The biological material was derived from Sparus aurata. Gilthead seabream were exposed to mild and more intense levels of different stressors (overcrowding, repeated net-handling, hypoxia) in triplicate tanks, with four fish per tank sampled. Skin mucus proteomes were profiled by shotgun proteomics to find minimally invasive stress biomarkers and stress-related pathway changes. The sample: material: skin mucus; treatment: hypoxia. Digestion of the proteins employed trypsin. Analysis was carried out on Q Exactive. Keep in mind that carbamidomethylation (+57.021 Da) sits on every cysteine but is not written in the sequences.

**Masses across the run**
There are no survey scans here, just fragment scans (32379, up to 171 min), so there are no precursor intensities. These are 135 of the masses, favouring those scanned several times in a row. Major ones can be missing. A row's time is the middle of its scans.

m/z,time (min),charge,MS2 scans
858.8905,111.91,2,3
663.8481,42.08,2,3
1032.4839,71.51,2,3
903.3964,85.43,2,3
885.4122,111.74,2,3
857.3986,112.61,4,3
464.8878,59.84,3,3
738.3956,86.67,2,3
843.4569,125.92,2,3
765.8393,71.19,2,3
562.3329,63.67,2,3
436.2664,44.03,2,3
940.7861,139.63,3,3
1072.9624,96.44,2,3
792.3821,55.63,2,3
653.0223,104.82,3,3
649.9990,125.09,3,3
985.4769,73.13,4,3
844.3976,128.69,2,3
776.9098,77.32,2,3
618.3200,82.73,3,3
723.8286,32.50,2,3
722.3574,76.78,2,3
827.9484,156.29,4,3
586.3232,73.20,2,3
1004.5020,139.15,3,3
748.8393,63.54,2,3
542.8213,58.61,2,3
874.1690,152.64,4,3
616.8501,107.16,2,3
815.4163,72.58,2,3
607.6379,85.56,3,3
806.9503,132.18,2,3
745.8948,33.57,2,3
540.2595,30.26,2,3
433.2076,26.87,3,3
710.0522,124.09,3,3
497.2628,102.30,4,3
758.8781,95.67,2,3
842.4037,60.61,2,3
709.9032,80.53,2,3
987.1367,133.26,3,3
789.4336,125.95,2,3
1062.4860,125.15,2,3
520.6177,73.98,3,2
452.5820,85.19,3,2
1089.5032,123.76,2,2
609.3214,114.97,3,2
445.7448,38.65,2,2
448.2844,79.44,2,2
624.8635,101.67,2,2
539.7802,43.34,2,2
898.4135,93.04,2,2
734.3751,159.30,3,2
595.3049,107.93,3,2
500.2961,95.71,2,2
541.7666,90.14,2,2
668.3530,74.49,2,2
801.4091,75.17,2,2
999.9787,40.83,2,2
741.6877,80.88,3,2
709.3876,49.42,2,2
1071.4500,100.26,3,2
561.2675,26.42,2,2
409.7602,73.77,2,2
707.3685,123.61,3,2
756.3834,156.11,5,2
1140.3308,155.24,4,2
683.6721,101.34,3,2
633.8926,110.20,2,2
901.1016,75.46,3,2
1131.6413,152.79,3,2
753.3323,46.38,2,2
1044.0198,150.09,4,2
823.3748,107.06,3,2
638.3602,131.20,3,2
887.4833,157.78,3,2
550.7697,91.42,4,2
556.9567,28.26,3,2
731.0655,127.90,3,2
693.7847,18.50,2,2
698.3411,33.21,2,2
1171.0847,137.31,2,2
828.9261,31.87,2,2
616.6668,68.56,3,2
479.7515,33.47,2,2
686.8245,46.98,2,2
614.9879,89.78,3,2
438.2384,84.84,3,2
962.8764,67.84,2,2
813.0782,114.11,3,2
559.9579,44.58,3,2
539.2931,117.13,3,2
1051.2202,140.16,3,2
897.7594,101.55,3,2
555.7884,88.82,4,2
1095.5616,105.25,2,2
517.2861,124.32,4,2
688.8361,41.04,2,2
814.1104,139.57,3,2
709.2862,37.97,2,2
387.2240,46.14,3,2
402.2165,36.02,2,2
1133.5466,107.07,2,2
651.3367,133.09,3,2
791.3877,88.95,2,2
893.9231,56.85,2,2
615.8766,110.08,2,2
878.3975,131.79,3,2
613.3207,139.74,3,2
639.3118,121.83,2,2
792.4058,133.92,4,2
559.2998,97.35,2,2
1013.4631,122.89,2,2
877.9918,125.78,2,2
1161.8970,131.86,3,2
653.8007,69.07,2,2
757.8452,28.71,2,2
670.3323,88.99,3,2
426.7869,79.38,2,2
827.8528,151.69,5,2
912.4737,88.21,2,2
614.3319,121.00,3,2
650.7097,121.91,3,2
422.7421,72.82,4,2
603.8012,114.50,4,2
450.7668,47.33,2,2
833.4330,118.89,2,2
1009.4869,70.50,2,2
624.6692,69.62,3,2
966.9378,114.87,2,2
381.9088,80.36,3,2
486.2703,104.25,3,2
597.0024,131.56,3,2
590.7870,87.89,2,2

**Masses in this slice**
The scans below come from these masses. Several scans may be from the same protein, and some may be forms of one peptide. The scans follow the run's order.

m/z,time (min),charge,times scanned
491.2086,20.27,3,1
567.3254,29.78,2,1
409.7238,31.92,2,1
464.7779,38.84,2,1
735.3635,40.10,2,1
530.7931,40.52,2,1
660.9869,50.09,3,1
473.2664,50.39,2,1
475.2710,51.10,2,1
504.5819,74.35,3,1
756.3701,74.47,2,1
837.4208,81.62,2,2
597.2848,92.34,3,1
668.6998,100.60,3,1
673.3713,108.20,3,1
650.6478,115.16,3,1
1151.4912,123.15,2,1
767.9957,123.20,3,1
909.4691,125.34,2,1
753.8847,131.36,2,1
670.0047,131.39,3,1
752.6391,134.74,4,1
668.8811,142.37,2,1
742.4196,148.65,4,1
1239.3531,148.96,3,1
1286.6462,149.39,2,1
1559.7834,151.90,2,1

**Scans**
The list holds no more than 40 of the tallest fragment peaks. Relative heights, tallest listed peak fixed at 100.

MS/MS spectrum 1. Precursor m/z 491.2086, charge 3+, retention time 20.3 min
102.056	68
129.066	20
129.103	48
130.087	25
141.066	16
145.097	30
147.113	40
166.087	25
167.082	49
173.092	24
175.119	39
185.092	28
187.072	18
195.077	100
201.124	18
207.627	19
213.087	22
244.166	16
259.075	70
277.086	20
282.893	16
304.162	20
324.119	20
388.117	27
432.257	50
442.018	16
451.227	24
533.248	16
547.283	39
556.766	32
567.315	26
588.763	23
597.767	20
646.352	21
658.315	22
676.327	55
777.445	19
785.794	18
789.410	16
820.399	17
Plausible peptides: unknown

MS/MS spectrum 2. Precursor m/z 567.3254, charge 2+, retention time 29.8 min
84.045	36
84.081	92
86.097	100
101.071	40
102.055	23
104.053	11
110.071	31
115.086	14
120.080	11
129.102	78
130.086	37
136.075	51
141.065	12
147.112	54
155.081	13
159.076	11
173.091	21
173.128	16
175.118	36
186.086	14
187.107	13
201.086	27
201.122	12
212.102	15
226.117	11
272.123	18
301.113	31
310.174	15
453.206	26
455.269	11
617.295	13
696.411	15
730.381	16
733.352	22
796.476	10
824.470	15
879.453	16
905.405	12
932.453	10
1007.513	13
Plausible peptides:
  RGQLIQQYK (prob. 80%)
  another sequence or form (prob. 20%)
Protein: Epiplakin 1 (EPPK1, A0A671YTV5), if the peptide is right
Peaks accounted for: {"y1 +K": 147.112, "y2 +Y": 310.174, "b4": 455.269, "b6 +IQ": 696.411, "b7 +Q": 824.470, "y1-H2O": 129.102, "y1-NH3": 130.086, "a7": 796.476, "Q-NH3 immonium": 84.045, "K-NH3 immonium": 84.081, "L/I immonium": 86.097, "Q immonium": 101.071, "Y immonium": 136.075}

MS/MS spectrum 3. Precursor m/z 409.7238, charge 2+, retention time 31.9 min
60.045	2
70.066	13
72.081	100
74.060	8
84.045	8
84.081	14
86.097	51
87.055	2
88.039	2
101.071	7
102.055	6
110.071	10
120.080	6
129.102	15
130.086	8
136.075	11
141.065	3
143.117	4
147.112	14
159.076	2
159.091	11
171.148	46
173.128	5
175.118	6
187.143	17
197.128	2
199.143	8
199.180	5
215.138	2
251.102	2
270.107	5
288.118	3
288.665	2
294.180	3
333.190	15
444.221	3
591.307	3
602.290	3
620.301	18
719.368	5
Plausible peptides:
  VVGTEWK (prob. 99%)
Protein: Epiplakin 1 (EPPK1, A0A671YTV5)
Peaks accounted for: {"y1 +K": 147.112, "y2 +W": 333.190, "y5 +GTE": 620.301, "y6 +V": 719.368, "b2 +VV": 199.143, "y1-H2O": 129.102, "y1-NH3": 130.086, "y3-H2O": 444.221, "y5-H2O": 602.290, "a2": 171.148, "internal-GT-H2O": 141.065, "internal-GT": 159.076, "internal-GTE-H2O": 270.107, "internal-GTE": 288.118, "V immonium": 72.081, "T immonium": 74.060, "E-H2O immonium": 84.045, "K-NH3 immonium": 84.081, "E immonium": 102.055, "W immonium": 159.091}

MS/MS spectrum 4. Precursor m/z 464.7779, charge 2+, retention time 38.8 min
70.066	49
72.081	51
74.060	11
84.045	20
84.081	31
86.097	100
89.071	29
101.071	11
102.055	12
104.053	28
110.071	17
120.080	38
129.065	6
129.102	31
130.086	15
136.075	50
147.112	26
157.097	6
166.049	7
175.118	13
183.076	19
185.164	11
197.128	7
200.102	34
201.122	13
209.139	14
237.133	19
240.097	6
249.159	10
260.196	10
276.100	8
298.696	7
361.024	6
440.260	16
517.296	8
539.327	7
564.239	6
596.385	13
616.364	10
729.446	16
Plausible peptides:
  AQLVEQLK (prob. 99%)
Protein: SLIT-ROBO Rho GTPase-activating protein 2 (SRGAP2C, A0A671UXZ9)
Peaks accounted for: {"y1 +K": 147.112, "y2 +L": 260.196, "y4 +EQ": 517.296, "y5 +V": 616.364, "y6 +L": 729.446, "b2 +AQ": 200.102, "y1-H2O": 129.102, "y1-NH3": 130.086, "b2-NH3": 183.076, "V immonium": 72.081, "E-H2O immonium": 84.045, "K-NH3 immonium": 84.081, "L/I immonium": 86.097, "Q immonium": 101.071, "E immonium": 102.055}

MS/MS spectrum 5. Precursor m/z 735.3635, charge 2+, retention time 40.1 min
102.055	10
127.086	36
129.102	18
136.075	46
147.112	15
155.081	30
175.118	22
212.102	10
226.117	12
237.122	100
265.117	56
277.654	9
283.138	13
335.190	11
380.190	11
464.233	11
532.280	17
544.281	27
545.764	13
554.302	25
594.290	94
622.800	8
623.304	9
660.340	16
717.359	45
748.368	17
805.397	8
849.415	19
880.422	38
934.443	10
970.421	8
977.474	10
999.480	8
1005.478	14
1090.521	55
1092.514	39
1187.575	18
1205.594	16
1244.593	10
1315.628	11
Plausible peptides:
  TYLSAEQNVETSK (prob. 90%)
Protein: SLIT-ROBO Rho GTPase-activating protein 2 (SRGAP2C, A0A671UXZ9)
Peaks accounted for: {"y1 +K": 147.112, "y3 +TS": 335.190, "y4 +E": 464.233, "y7 +QNV": 805.397, "y8 +E": 934.443, "y9 +A": 1005.478, "y10 +S": 1092.514, "y11 +L": 1205.594, "b2 +TY": 265.117, "y1-H2O": 129.102, "y11-H2O": 1187.575, "y11-H2O²⁺": 594.290, "a2": 237.122, "E immonium": 102.055, "Y immonium": 136.075}

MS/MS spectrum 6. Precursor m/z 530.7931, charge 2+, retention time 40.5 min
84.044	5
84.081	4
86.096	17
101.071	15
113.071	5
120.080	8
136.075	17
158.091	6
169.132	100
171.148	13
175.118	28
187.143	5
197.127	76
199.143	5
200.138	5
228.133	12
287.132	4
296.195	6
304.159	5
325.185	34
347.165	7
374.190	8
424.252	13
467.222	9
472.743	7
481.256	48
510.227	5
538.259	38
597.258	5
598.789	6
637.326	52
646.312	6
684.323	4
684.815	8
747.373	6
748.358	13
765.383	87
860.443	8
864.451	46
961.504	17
Plausible peptides:
  VPVQVAYER (prob. 99%)
Protein: Epiplakin 1 (EPPK1, A0A671YTV5)
Peaks accounted for: {"y1 +R": 175.118, "y2 +E": 304.159, "y3 +Y": 467.222, "y4 +A": 538.259, "y5 +V": 637.326, "y6 +Q": 765.383, "y7 +V": 864.451, "y8 +P": 961.504, "y8²⁺": 481.256, "b2 +VP": 197.127, "b3 +V": 296.195, "b4 +Q": 424.252, "y1-NH3": 158.091, "y2-NH3": 287.132, "y6-H2O": 747.373, "y6-NH3": 748.358, "y6-H2O²⁺": 374.190, "y8-NH3²⁺": 472.743, "a2": 169.132, "internal-VQ-CO": 200.138, "internal-VQ": 228.133, "internal-PVQ": 325.185, "E-H2O immonium": 84.044, "Q immonium": 101.071, "Y immonium": 136.075}

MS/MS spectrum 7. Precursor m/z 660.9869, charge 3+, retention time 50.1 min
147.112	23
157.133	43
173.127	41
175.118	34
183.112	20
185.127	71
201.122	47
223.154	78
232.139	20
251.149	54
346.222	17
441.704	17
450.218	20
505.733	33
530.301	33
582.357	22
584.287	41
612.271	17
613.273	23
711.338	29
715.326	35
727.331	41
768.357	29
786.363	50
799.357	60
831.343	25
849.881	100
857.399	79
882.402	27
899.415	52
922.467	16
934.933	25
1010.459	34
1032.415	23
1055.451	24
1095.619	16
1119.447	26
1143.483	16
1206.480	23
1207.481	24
Plausible peptides:
  RPGEDGVGNQLAAMGHQSR with an M+1 precursor (prob. 99%)
Protein: Far upstream element-binding protein 3-like (LOC115581238, A0A671TP45)
Peaks accounted for: {"y1 +R": 175.118, "y5": 584.287, "y6 +M": 715.326, "y7 +A": 786.363, "y8 +A": 857.399, "b6": 612.271, "b7 +V": 711.338, "b8 +G": 768.357, "b9 +N": 882.402, "b9²⁺": 441.704, "b10 +Q": 1010.459, "b10²⁺": 505.733, "b6 iso1": 613.273}

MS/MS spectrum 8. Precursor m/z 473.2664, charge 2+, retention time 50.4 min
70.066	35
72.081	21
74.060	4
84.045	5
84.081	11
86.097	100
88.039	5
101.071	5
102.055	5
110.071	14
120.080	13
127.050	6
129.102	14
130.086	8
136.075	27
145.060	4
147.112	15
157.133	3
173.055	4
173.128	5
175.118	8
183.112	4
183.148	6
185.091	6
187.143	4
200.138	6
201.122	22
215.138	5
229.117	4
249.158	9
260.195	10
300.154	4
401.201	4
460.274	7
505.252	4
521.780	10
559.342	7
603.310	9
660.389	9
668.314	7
Plausible peptides:
  GDLTVAEIK (prob. 99%)
Protein: Nucleophosmin 1a (npm1a, A0A671TUQ4)
Peaks accounted for: {"y1 +K": 147.112, "y2 +I": 260.195, "y4 +AE": 460.274, "y5 +V": 559.342, "y6 +T": 660.389, "b2 +GD": 173.055, "y1-H2O": 129.102, "y1-NH3": 130.086, "a2": 145.060, "internal-TV-CO": 173.128, "internal-TV-H2O": 183.112, "internal-LT-CO": 187.143, "internal-TV": 201.122, "internal-LT": 215.138, "internal-DL": 229.117, "internal-VAE": 300.154, "internal-TVAE": 401.201, "V immonium": 72.081, "T immonium": 74.060, "E-H2O immonium": 84.045, "K-NH3 immonium": 84.081, "L/I immonium": 86.097, "D immonium": 88.039, "E immonium": 102.055}

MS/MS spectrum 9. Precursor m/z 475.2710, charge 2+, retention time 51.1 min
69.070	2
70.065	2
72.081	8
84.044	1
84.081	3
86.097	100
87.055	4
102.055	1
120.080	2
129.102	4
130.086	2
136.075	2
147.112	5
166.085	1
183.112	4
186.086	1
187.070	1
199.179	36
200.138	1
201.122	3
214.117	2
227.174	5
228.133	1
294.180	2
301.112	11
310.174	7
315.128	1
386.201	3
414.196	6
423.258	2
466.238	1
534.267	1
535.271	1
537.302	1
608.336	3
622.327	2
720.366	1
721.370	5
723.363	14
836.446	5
Plausible peptides:
  IIDANLYK (prob. 99%)
Protein: Epiplakin 1 (EPPK1, A0A671YTV5)
Peaks accounted for: {"y1 +K": 147.112, "y2 +Y": 310.174, "y3 +L": 423.258, "y4 +N": 537.302, "y5 +A": 608.336, "y6 +D": 723.363, "y7 +I": 836.446, "b2 +II": 227.174, "y1-H2O": 129.102, "y1-NH3": 130.086, "a2": 199.179, "internal-AN": 186.086, "internal-DA": 187.070, "internal-NL-CO": 200.138, "internal-NL": 228.133, "internal-DAN": 301.112, "internal-IDAN": 414.196, "K-NH3 immonium": 84.081, "L/I immonium": 86.097, "N immonium": 87.055, "Y immonium": 136.075}

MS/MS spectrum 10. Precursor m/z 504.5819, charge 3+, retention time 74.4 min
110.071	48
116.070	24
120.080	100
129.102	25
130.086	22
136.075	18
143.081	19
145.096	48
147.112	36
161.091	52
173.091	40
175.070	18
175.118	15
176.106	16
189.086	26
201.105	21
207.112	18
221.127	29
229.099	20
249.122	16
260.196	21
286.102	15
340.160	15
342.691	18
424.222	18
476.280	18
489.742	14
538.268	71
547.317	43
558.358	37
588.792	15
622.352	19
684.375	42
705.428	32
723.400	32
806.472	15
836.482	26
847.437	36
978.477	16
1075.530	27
Plausible peptides:
  TSFTPMYHAITSR (prob. 99%)
Protein: Glutathione reductase (GSR, A0A671XW88)
Peaks accounted for: {"y1 +R": 175.118, "y4 +ITS": 476.280, "y5 +A": 547.317, "y6 +H": 684.375, "y6²⁺": 342.691, "y7 +Y": 847.437, "y7²⁺": 424.222, "y8 +M": 978.477, "y8²⁺": 489.742, "y9 +P": 1075.530, "y9²⁺": 538.268, "y10²⁺ +T": 588.792, "b2 +TS": 189.086, "a2": 161.091, "internal-PM-CO": 201.105, "internal-FT-CO": 221.127, "internal-PM": 229.099, "internal-FT": 249.122, "H immonium": 110.071, "F immonium": 120.080, "Y immonium": 136.075}

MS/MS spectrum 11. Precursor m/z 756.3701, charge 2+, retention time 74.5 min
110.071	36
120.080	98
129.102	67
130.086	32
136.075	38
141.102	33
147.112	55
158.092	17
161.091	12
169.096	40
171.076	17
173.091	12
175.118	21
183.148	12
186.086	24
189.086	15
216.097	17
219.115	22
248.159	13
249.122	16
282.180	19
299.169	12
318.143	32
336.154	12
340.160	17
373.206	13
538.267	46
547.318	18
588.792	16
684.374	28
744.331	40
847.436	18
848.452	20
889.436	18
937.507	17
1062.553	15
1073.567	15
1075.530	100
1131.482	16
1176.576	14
Same neutral mass as scan 10, in a different charge state and at about the same time. Recurring here: scan 10's b2, y1, y5, y6, y7, y9, y9²⁺ and y10²⁺.
Plausible peptides:
  TSFTPMYHAITSR (prob. 99%)
Protein: Glutathione reductase (GSR, A0A671XW88)
Peaks accounted for: {"y1 +R": 175.118, "y5": 547.318, "y6 +H": 684.374, "y7 +Y": 847.436, "y9 +PM": 1075.530, "y9²⁺": 538.267, "y10 +T": 1176.576, "y10²⁺": 588.792, "b2 +TS": 189.086, "b3 +F": 336.154, "y1-NH3": 158.092, "b2-H2O": 171.076, "b3-H2O": 318.143, "a2": 161.091, "internal-FT": 249.122, "internal-AITS": 373.206, "H immonium": 110.071, "F immonium": 120.080, "Y immonium": 136.075}

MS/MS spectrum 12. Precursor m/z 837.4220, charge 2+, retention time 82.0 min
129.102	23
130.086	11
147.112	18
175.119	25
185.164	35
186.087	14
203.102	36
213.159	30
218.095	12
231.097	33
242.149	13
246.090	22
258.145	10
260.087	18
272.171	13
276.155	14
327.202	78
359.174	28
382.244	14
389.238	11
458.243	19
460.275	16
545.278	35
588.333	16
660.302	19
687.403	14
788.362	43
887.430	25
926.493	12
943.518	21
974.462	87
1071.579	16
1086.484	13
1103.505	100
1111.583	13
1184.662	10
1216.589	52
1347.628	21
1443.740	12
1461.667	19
Plausible peptides:
  TESGDLQQQVQALEK (prob. 99%)
Protein: A-kinase anchoring protein 9 (AKAP9, A0A671VW75)
Peaks accounted for: {"y1 +K": 147.112, "y2 +E": 276.155, "y3 +L": 389.238, "y4 +A": 460.275, "y5 +Q": 588.333, "y6 +V": 687.403, "y8 +QQ": 943.518, "y9 +Q": 1071.579, "y10 +L": 1184.662, "y13 +SGD": 1443.740, "b2 +TE": 231.097, "y1-H2O": 129.102, "y1-NH3": 130.086, "y2-H2O": 258.145, "y8-NH3": 926.493, "a2": 203.102, "internal-SGD": 260.087}

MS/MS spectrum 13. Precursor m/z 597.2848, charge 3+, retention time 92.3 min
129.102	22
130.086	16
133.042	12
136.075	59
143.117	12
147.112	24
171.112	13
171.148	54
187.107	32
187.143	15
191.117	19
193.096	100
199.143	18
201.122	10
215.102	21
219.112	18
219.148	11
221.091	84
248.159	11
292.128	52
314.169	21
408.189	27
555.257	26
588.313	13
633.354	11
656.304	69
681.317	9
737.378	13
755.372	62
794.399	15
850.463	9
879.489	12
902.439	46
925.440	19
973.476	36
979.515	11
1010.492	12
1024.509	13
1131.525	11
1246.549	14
Plausible peptides:
  VVDVMDSGDAAHLAMMK (prob. 90%)
Protein: glycogenin glucosyltransferase (GYG1, A0A671XNK9)
Peaks accounted for: {"y1 +K": 147.112, "y11": 1131.525, "y12 +D": 1246.549, "b2 +VV": 199.143, "b3 +D": 314.169, "y1-H2O": 129.102, "y1-NH3": 130.086, "a2": 171.148}

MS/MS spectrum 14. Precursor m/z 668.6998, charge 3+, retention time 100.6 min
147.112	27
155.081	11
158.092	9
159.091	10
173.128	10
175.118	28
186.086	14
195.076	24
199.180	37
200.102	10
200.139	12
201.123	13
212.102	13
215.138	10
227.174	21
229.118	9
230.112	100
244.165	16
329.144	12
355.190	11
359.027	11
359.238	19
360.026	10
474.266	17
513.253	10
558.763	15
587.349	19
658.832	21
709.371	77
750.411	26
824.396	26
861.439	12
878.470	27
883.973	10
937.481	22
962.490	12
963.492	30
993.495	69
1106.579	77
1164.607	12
Plausible peptides:
  LLEAQIATGGIIDPVNSHR (prob. 90%)
Protein: Epiplakin 1 (EPPK1, A0A671YTV5)
Peaks accounted for: {"y1 +R": 175.118, "y4 +NSH": 513.253, "y6 +PV": 709.371, "y6²⁺": 355.190, "y7 +D": 824.396, "y8 +I": 937.481, "y11 +GGI": 1164.607, "b2 +LL": 227.174, "y1-NH3": 158.092, "a2": 199.180, "internal-ATG-H2O": 212.102, "internal-ATG": 230.112, "internal-EAQ": 329.144}

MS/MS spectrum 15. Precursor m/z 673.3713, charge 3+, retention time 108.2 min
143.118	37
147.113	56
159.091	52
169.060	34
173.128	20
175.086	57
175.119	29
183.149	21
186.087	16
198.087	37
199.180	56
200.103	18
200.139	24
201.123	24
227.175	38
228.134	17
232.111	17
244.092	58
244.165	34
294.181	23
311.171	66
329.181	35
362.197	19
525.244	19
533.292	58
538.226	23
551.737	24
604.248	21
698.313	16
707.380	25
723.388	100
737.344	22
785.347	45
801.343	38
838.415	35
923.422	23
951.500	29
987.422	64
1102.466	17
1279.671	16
Plausible peptides:
  LLEAQIATGGIIDPINSHR (prob. 90%)
Protein: Epiplakin 1 (EPPK1, A0A671YTV5)
Peaks accounted for: {"y1 +R": 175.119, "y6": 723.388, "y6²⁺": 362.197, "y7 +D": 838.415, "y8 +I": 951.500, "y12": 1279.671, "b2 +LL": 227.175, "a2": 199.180, "internal-GGI": 228.134, "internal-TGGI": 329.181}

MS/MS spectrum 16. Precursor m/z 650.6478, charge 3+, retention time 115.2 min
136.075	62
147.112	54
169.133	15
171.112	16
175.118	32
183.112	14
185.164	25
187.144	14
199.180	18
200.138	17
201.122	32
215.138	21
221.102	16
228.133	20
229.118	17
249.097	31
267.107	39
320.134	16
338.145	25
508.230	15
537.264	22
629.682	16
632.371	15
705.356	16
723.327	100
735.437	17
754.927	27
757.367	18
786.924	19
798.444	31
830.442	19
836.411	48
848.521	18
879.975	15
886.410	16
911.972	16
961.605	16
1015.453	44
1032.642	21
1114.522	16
Plausible peptides:
  SPTKDEVEEVIGEFQDK (prob. 90%)
Protein: A-kinase anchoring protein 9 (AKAP9, A0A671VW75)
Peaks accounted for: {"y1 +K": 147.112, "y4 +FQD": 537.264, "y6 +GE": 723.327, "y7 +I": 836.411, "b7": 757.367, "b8 +E": 886.410, "b9 +E": 1015.453, "b9²⁺": 508.230, "b10 +V": 1114.522}

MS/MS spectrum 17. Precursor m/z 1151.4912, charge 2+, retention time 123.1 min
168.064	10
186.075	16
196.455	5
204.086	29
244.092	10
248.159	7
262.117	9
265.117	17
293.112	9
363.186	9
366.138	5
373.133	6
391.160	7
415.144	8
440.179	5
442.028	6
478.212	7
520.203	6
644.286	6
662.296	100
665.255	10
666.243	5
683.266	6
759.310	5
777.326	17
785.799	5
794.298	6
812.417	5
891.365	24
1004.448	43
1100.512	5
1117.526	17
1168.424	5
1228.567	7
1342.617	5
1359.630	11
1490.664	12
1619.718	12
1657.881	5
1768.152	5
Plausible peptides:
  EYFNEEMNQILNDPSDDTK (prob. 99%)
Protein: Epiplakin 1 (EPPK1, A0A671YTV5)
Peaks accounted for: {"y2 +TK": 248.159, "y3 +D": 363.186, "y4 +D": 478.212, "y6 +PS": 662.296, "y7 +D": 777.326, "y8 +N": 891.365, "y9 +L": 1004.448, "y10 +I": 1117.526, "y12 +NQ": 1359.630, "y13 +M": 1490.664, "y14 +E": 1619.718, "b2 +EY": 293.112, "b3 +F": 440.179, "b5 +NE": 683.266, "y6-H2O": 644.286, "y7-H2O": 759.310, "y10-NH3": 1100.512, "y11-NH3": 1228.567, "y12-NH3": 1342.617, "b5-H2O": 665.255, "b5-NH3": 666.243, "b6-H2O": 794.298, "b9-NH3": 1168.424, "a2": 265.117, "internal-NE": 244.092, "internal-FN": 262.117, "internal-NEE": 373.133, "internal-FNE": 391.160, "internal-DPSD": 415.144, "internal-FNEE": 520.203}

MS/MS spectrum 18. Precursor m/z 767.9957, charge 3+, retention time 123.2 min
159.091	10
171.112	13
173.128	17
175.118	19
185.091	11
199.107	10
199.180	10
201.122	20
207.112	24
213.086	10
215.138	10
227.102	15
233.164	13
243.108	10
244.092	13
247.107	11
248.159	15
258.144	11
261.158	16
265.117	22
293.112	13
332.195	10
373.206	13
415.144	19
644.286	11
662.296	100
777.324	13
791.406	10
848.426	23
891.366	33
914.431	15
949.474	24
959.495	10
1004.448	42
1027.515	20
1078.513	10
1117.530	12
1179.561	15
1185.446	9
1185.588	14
The same neutral mass as scan 17, at another charge and at about the same time. Shared peaks include that scan's b2, y2, y6, y7, y8, y9 and y10.
Plausible peptides:
  EYFNEEMNQILNDPSDDTK (prob. 90%)
Protein: Epiplakin 1 (EPPK1, A0A671YTV5)
Peaks accounted for: {"y2 +TK": 248.159, "y6": 662.296, "y7 +D": 777.324, "y8 +N": 891.366, "y9 +L": 1004.448, "y10 +I": 1117.530, "b2 +EY": 293.112, "b9": 1185.446, "y6-H2O": 644.286, "a2": 265.117, "internal-DPSD": 415.144}

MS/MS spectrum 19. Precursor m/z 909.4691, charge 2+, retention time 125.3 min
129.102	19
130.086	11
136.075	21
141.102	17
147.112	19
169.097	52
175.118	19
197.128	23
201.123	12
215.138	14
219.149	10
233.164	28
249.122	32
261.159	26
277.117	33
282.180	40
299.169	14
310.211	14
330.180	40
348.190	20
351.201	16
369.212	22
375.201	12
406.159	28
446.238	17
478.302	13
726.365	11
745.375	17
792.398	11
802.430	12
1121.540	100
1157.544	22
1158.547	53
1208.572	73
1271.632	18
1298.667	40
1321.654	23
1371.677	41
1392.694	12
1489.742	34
Plausible peptides:
  FISVPNSYAISLYESK (prob. 90%)
Protein: Niban apoptosis regulator 2a (NIBAN2, A0A671YY42)
Peaks accounted for: {"y1 +K": 147.112, "y6": 726.365, "y12": 1371.677, "b2 +FI": 261.159, "b3 +S": 348.190, "y1-H2O": 129.102, "y1-NH3": 130.086, "b3-H2O": 330.180, "a2": 233.164, "Y immonium": 136.075}
Apparently also in the isolation window: ITLPALSPTMTMGTVQR, charge 2, m/z 908.99; its peaks: y1 175.118, b2 215.138, y7 792.398, y10 1121.540, y11 1208.572, y12 1321.654, y13 1392.694, y14 1489.742

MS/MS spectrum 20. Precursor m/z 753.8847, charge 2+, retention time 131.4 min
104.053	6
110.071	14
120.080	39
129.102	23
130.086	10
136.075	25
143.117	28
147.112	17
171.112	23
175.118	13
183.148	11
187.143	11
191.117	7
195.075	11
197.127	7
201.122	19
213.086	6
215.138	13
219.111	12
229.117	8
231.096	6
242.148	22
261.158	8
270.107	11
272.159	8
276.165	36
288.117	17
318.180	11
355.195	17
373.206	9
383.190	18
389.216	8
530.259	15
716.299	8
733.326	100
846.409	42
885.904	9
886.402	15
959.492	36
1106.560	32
Plausible peptides:
  ETGLFLLPMNDTR (prob. 99%)
Protein: Epiplakin 1 (EPPK1, A0A671YTV5)
Peaks accounted for: {"y1 +R": 175.118, "y2 +T": 276.165, "y6": 733.326, "y7 +L": 846.409, "y8 +L": 959.492, "y9 +F": 1106.560, "b2 +ET": 231.096, "b3 +G": 288.117, "y6-NH3": 716.299, "b2-H2O": 213.086, "b3-H2O": 270.107, "b4-H2O": 383.190, "b5-H2O": 530.259, "internal-GL-CO": 143.117, "internal-GL": 171.112, "internal-LF": 261.158, "internal-TGL": 272.159, "internal-GLF": 318.180, "M immonium": 104.053, "F immonium": 120.080}

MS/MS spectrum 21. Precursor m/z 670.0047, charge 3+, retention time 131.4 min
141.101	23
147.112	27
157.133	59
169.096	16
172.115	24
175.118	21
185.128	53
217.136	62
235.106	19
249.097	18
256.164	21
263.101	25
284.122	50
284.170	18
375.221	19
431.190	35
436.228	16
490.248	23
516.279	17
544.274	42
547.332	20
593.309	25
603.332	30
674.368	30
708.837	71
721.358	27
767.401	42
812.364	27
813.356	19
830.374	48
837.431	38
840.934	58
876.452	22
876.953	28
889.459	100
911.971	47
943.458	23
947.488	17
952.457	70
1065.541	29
Plausible peptides:
  QHFTSTQLLDYALDVEK (prob. 99%)
Protein: ATP-citrate synthase (ACLY, A0A671Y113)
Peaks accounted for: {"y1 +K": 147.112, "y3 +VE": 375.221, "y4 +D": 490.248, "y5 +L": 603.332, "y6 +A": 674.368, "y7 +Y": 837.431, "y8 +D": 952.457, "y9 +L": 1065.541, "b7": 830.374, "b8 +L": 943.458, "b2-NH3": 249.097, "b7-H2O": 812.364}

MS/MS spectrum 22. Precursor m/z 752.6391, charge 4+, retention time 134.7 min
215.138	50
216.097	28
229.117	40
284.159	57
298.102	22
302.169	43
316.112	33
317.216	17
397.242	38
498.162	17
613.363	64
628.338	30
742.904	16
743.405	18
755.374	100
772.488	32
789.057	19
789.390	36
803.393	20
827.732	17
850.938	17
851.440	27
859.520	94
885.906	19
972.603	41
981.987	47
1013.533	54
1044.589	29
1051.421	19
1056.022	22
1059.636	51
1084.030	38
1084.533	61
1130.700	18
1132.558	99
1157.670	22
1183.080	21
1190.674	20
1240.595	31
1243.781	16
Plausible peptides:
  SITLIDTPGFFDTDRSEEELKPEIVR (prob. 90%)
Protein: AIG1-type G domain-containing protein (A0A671UQ48)
Peaks accounted for: {"y5": 613.363, "y12²⁺": 742.904, "y14²⁺ +TD": 850.938, "y16²⁺ +FD": 981.987, "y18²⁺ +GF": 1084.030, "y19²⁺ +P": 1132.558, "y19³⁺": 755.374, "y20²⁺ +T": 1183.080, "y20³⁺": 789.057, "y21²⁺ +D": 1240.595, "b3 +SIT": 302.169, "b3-H2O": 284.159, "b4-H2O": 397.242, "internal-IT": 215.138, "internal-ID": 229.117, "y12²⁺ iso1": 743.405, "y20³⁺ iso1": 789.390, "y14²⁺ iso1": 851.440, "y18²⁺ iso1": 1084.533}

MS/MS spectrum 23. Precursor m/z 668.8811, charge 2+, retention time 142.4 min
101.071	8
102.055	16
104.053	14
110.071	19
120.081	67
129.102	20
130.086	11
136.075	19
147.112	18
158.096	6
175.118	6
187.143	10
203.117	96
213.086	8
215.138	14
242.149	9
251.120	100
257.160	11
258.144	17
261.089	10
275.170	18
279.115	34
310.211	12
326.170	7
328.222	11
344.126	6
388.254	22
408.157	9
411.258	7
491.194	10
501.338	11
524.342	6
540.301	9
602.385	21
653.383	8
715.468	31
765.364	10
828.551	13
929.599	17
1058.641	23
Plausible peptides:
  FMETILTIIQK (prob. 99%)
Protein: Epiplakin 1 (EPPK1, A0A671YTV5)
Peaks accounted for: {"y1 +K": 147.112, "y2 +Q": 275.170, "y3 +I": 388.254, "y4 +I": 501.338, "y5 +T": 602.385, "y6 +L": 715.468, "y7 +I": 828.551, "y8 +T": 929.599, "y9 +E": 1058.641, "b2 +FM": 279.115, "b3 +E": 408.157, "y1-H2O": 129.102, "y1-NH3": 130.086, "y2-H2O": 257.160, "y2-NH3": 258.144, "b4-H2O": 491.194, "a2": 251.120, "internal-TI-CO": 187.143, "internal-TI": 215.138, "internal-IQ": 242.149, "internal-ME": 261.089, "internal-TIL-H2O": 310.211, "internal-TIL": 328.222, "Q immonium": 101.071, "E immonium": 102.055, "M immonium": 104.053, "F immonium": 120.081}

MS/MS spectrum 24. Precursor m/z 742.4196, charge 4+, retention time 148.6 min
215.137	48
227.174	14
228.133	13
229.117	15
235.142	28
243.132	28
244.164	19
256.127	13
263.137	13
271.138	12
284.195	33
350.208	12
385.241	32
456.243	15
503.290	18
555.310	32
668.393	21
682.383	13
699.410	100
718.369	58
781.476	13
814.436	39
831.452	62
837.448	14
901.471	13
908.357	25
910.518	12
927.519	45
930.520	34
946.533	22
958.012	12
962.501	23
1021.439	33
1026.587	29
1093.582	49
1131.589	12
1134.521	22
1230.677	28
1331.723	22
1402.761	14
Plausible peptides:
  GLLTPGTSLVLLEAQAATGFVIDPVNNKK (prob. 90%)
Protein: Epiplakin 1 (EPPK1, A0A671YTV5)
Peaks accounted for: {"y4": 503.290, "y6 +PV": 699.410, "y6²⁺": 350.208, "y7 +D": 814.436, "y8 +I": 927.519, "y9 +V": 1026.587, "y11 +GF": 1230.677, "y12 +T": 1331.723, "y13 +A": 1402.761, "y17²⁺": 901.471, "y18²⁺ +L": 958.012, "b3 +GLL": 284.195, "b4 +T": 385.241, "y6-NH3": 682.383, "internal-TPG": 256.127, "internal-AQA": 271.138, "internal-PGTSL": 456.243, "internal-PGTSLV": 555.310}

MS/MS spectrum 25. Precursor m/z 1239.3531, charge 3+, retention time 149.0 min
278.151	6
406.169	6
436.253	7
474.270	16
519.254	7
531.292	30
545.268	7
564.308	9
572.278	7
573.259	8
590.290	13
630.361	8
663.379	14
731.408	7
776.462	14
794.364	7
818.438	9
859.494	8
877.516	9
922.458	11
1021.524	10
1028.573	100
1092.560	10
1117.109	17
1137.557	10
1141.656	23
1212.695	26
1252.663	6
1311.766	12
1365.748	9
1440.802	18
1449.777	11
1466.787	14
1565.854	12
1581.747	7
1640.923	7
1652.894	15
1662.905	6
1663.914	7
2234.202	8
Plausible peptides:
  NSFGLAPAGPLQVLTPVGP[Oxidation]NQSIEVALPLSTVGPVMK with an M+1 precursor (prob. 60%)
  NSFGLAPAGPLQVLTP[Oxidation]VGPNQSIEVALPLSTVGPVMK with an M+1 precursor (prob. 25%)
Protein: AP complex subunit beta (AP1B1, A0A671V489)
Fragments explained for the first candidate: {"y2 +MK": 278.151, "y4 +PV": 474.270, "y5 +G": 531.292, "y6 +V": 630.361, "y7 +T": 731.408, "y8 +S": 818.438, "y10 +PL": 1028.573, "y11 +L": 1141.656, "y12 +A": 1212.695, "y13 +V": 1311.766, "y14 +E": 1440.802, "y16 +SI": 1640.923, "b4": 406.169, "b5 +L": 519.254, "b6 +A": 590.290, "b13": 1252.663, "b14 +L": 1365.748, "b15 +T": 1466.787, "b17 +PV": 1662.905, "b6-H2O": 572.278, "b6-NH3": 573.259, "b15-NH3": 1449.777, "internal-PAGPL": 436.253, "internal-PAGPLQ": 564.308, "b17 iso1": 1663.914}

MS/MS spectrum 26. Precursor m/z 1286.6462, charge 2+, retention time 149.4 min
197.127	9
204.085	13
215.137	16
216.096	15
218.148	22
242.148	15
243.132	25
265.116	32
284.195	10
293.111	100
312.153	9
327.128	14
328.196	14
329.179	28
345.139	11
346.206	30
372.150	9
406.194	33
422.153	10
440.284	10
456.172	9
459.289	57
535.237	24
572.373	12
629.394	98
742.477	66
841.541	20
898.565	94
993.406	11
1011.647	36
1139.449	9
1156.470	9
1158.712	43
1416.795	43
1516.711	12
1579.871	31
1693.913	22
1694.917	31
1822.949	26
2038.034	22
Plausible peptides:
  YELESQENYEEFLGVIGLLQAK (prob. 99%)
Protein: Fatty acid binding protein 6 (FABP6, A0A671UIH7)
Peaks accounted for: {"y2 +AK": 218.148, "y3 +Q": 346.206, "y4 +L": 459.289, "y5 +L": 572.373, "y6 +G": 629.394, "y7 +I": 742.477, "y8 +V": 841.541, "y9 +G": 898.565, "y10 +L": 1011.647, "y11 +F": 1158.712, "y13 +EE": 1416.795, "y14 +Y": 1579.871, "y15 +N": 1693.913, "y16 +E": 1822.949, "y18 +SQ": 2038.034, "b2 +YE": 293.111, "b3 +L": 406.194, "b4 +E": 535.237, "b8": 993.406, "b9 +Y": 1156.470, "y3-H2O": 328.196, "y3-NH3": 329.179, "b9-NH3": 1139.449, "a2": 265.116, "internal-EL-CO": 215.137, "internal-SQ": 216.096, "internal-LQ": 242.148, "internal-EL": 243.132, "internal-IGL": 284.195, "internal-ESQ-H2O": 327.128, "internal-ESQ": 345.139, "internal-QEN": 372.150, "internal-YEE": 422.153, "y15 iso1": 1694.917}

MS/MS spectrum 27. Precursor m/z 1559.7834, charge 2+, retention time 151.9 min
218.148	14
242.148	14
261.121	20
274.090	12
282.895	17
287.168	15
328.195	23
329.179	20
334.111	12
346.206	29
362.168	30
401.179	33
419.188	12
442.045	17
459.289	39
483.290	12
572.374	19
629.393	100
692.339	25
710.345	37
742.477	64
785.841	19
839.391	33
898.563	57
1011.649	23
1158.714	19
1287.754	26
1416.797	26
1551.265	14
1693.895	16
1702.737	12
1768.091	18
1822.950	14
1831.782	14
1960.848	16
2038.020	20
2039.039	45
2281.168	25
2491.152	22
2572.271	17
Compared with scan 26, the neutral mass is about 546.27 Da heavier. The peaks in common include that scan's y7, y9, y10, y11, y13, y15, y16 and y18. Shifted by that mass: that scan's b2 to 839.391 (b7 here), b9 to 1702.737 (b14 here).
Plausible peptides:
  [Acetyl]-AFTGKYELESQENYEEFLGVIGLLQAK (prob. 99%)
Protein: Fatty acid binding protein 6 (FABP6, A0A671UIH7)
Peaks accounted for: {"y2 +AK": 218.148, "y3 +Q": 346.206, "y4 +L": 459.289, "y5 +L": 572.374, "y6 +G": 629.393, "y7 +I": 742.477, "y9 +GV": 898.563, "y10 +L": 1011.649, "y11 +F": 1158.714, "y12 +E": 1287.754, "y13 +E": 1416.797, "y15 +NY": 1693.895, "y16 +E": 1822.950, "y18 +SQ": 2038.020, "y22": 2572.271, "b2 +[Acetyl]-AF": 261.121, "b3 +T": 362.168, "b4 +G": 419.188, "b6 +KY": 710.345, "b7 +E": 839.391, "b14": 1702.737, "b15 +E": 1831.782, "b16 +E": 1960.848, "y3-H2O": 328.195, "y3-NH3": 329.179, "b4-H2O": 401.179, "b6-H2O": 692.339, "p-NH3²⁺": 1551.265, "internal-LQ": 242.148, "internal-TGK": 287.168, "y18 iso1": 2039.039}

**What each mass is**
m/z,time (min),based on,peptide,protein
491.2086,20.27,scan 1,unknown,-
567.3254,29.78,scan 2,RGQLIQQYK (uncertain),"EPPK1, if the peptide is right"
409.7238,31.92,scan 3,VVGTEWK,EPPK1
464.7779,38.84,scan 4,AQLVEQLK,SRGAP2C
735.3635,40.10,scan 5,TYLSAEQNVETSK,SRGAP2C
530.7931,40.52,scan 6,VPVQVAYER,EPPK1
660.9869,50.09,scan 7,RPGEDGVGNQLAAMGHQSR with an M+1 precursor,Far upstream element-binding protein 3-like (A0A671TP45)
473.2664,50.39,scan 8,GDLTVAEIK,npm1a
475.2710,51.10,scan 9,IIDANLYK,EPPK1
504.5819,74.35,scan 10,TSFTPMYHAITSR,GSR
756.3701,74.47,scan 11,TSFTPMYHAITSR,GSR
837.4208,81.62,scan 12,TESGDLQQQVQALEK,AKAP9
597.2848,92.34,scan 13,VVDVMDSGDAAHLAMMK,GYG1
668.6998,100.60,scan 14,LLEAQIATGGIIDPVNSHR,EPPK1
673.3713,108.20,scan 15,LLEAQIATGGIIDPINSHR,EPPK1
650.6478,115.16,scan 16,SPTKDEVEEVIGEFQDK,AKAP9
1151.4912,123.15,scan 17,EYFNEEMNQILNDPSDDTK,EPPK1
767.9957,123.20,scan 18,EYFNEEMNQILNDPSDDTK,EPPK1
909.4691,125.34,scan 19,FISVPNSYAISLYESK,NIBAN2
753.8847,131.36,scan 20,ETGLFLLPMNDTR,EPPK1
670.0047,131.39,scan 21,QHFTSTQLLDYALDVEK,ACLY
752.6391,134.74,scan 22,SITLIDTPGFFDTDRSEEELKPEIVR,AIG1-type G domain-containing protein (A0A671UQ48)
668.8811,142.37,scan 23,FMETILTIIQK,EPPK1
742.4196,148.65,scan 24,GLLTPGTSLVLLEAQAATGFVIDPVNNKK,EPPK1
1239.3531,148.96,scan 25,NSFGLAPAGPLQVLTPVGP[Oxidation]NQSIEVALPLSTVGPVMK with an M+1 precursor (site uncertain),AP1B1
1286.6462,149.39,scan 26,YELESQENYEEFLGVIGLLQAK,FABP6
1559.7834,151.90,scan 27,[Acetyl]-AFTGKYELESQENYEEFLGVIGLLQAK,FABP6

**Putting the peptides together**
- Scans 3, 6, 9, 14, 15, 17, 18, 20, 23 and 24: 9 peptides of Epiplakin 1 (EPPK1, A0A671YTV5). These scans cover residues 84-102, 361-379, 389-407, 758-770, 1256-1284, 1521-1528, 1616-1622, 1682-1690 and 2481-2491 of its 3531 residues. Scan 2 may belong here too.
- Scans 4 and 5: 2 peptides of SLIT-ROBO Rho GTPase-activating protein 2 (SRGAP2C, A0A671UXZ9). These scans cover residues 26-33 and 293-305 of its 1139 residues.
- Scans 12 and 16: 2 peptides of A-kinase anchoring protein 9 (AKAP9, A0A671VW75). These scans cover residues 1153-1167 and 1792-1808 of its 2614 residues.
- Scans 26 and 27: 2 peptides of Fatty acid binding protein 6 (FABP6, A0A671UIH7). These scans cover residues 2-28 of its 125 residues.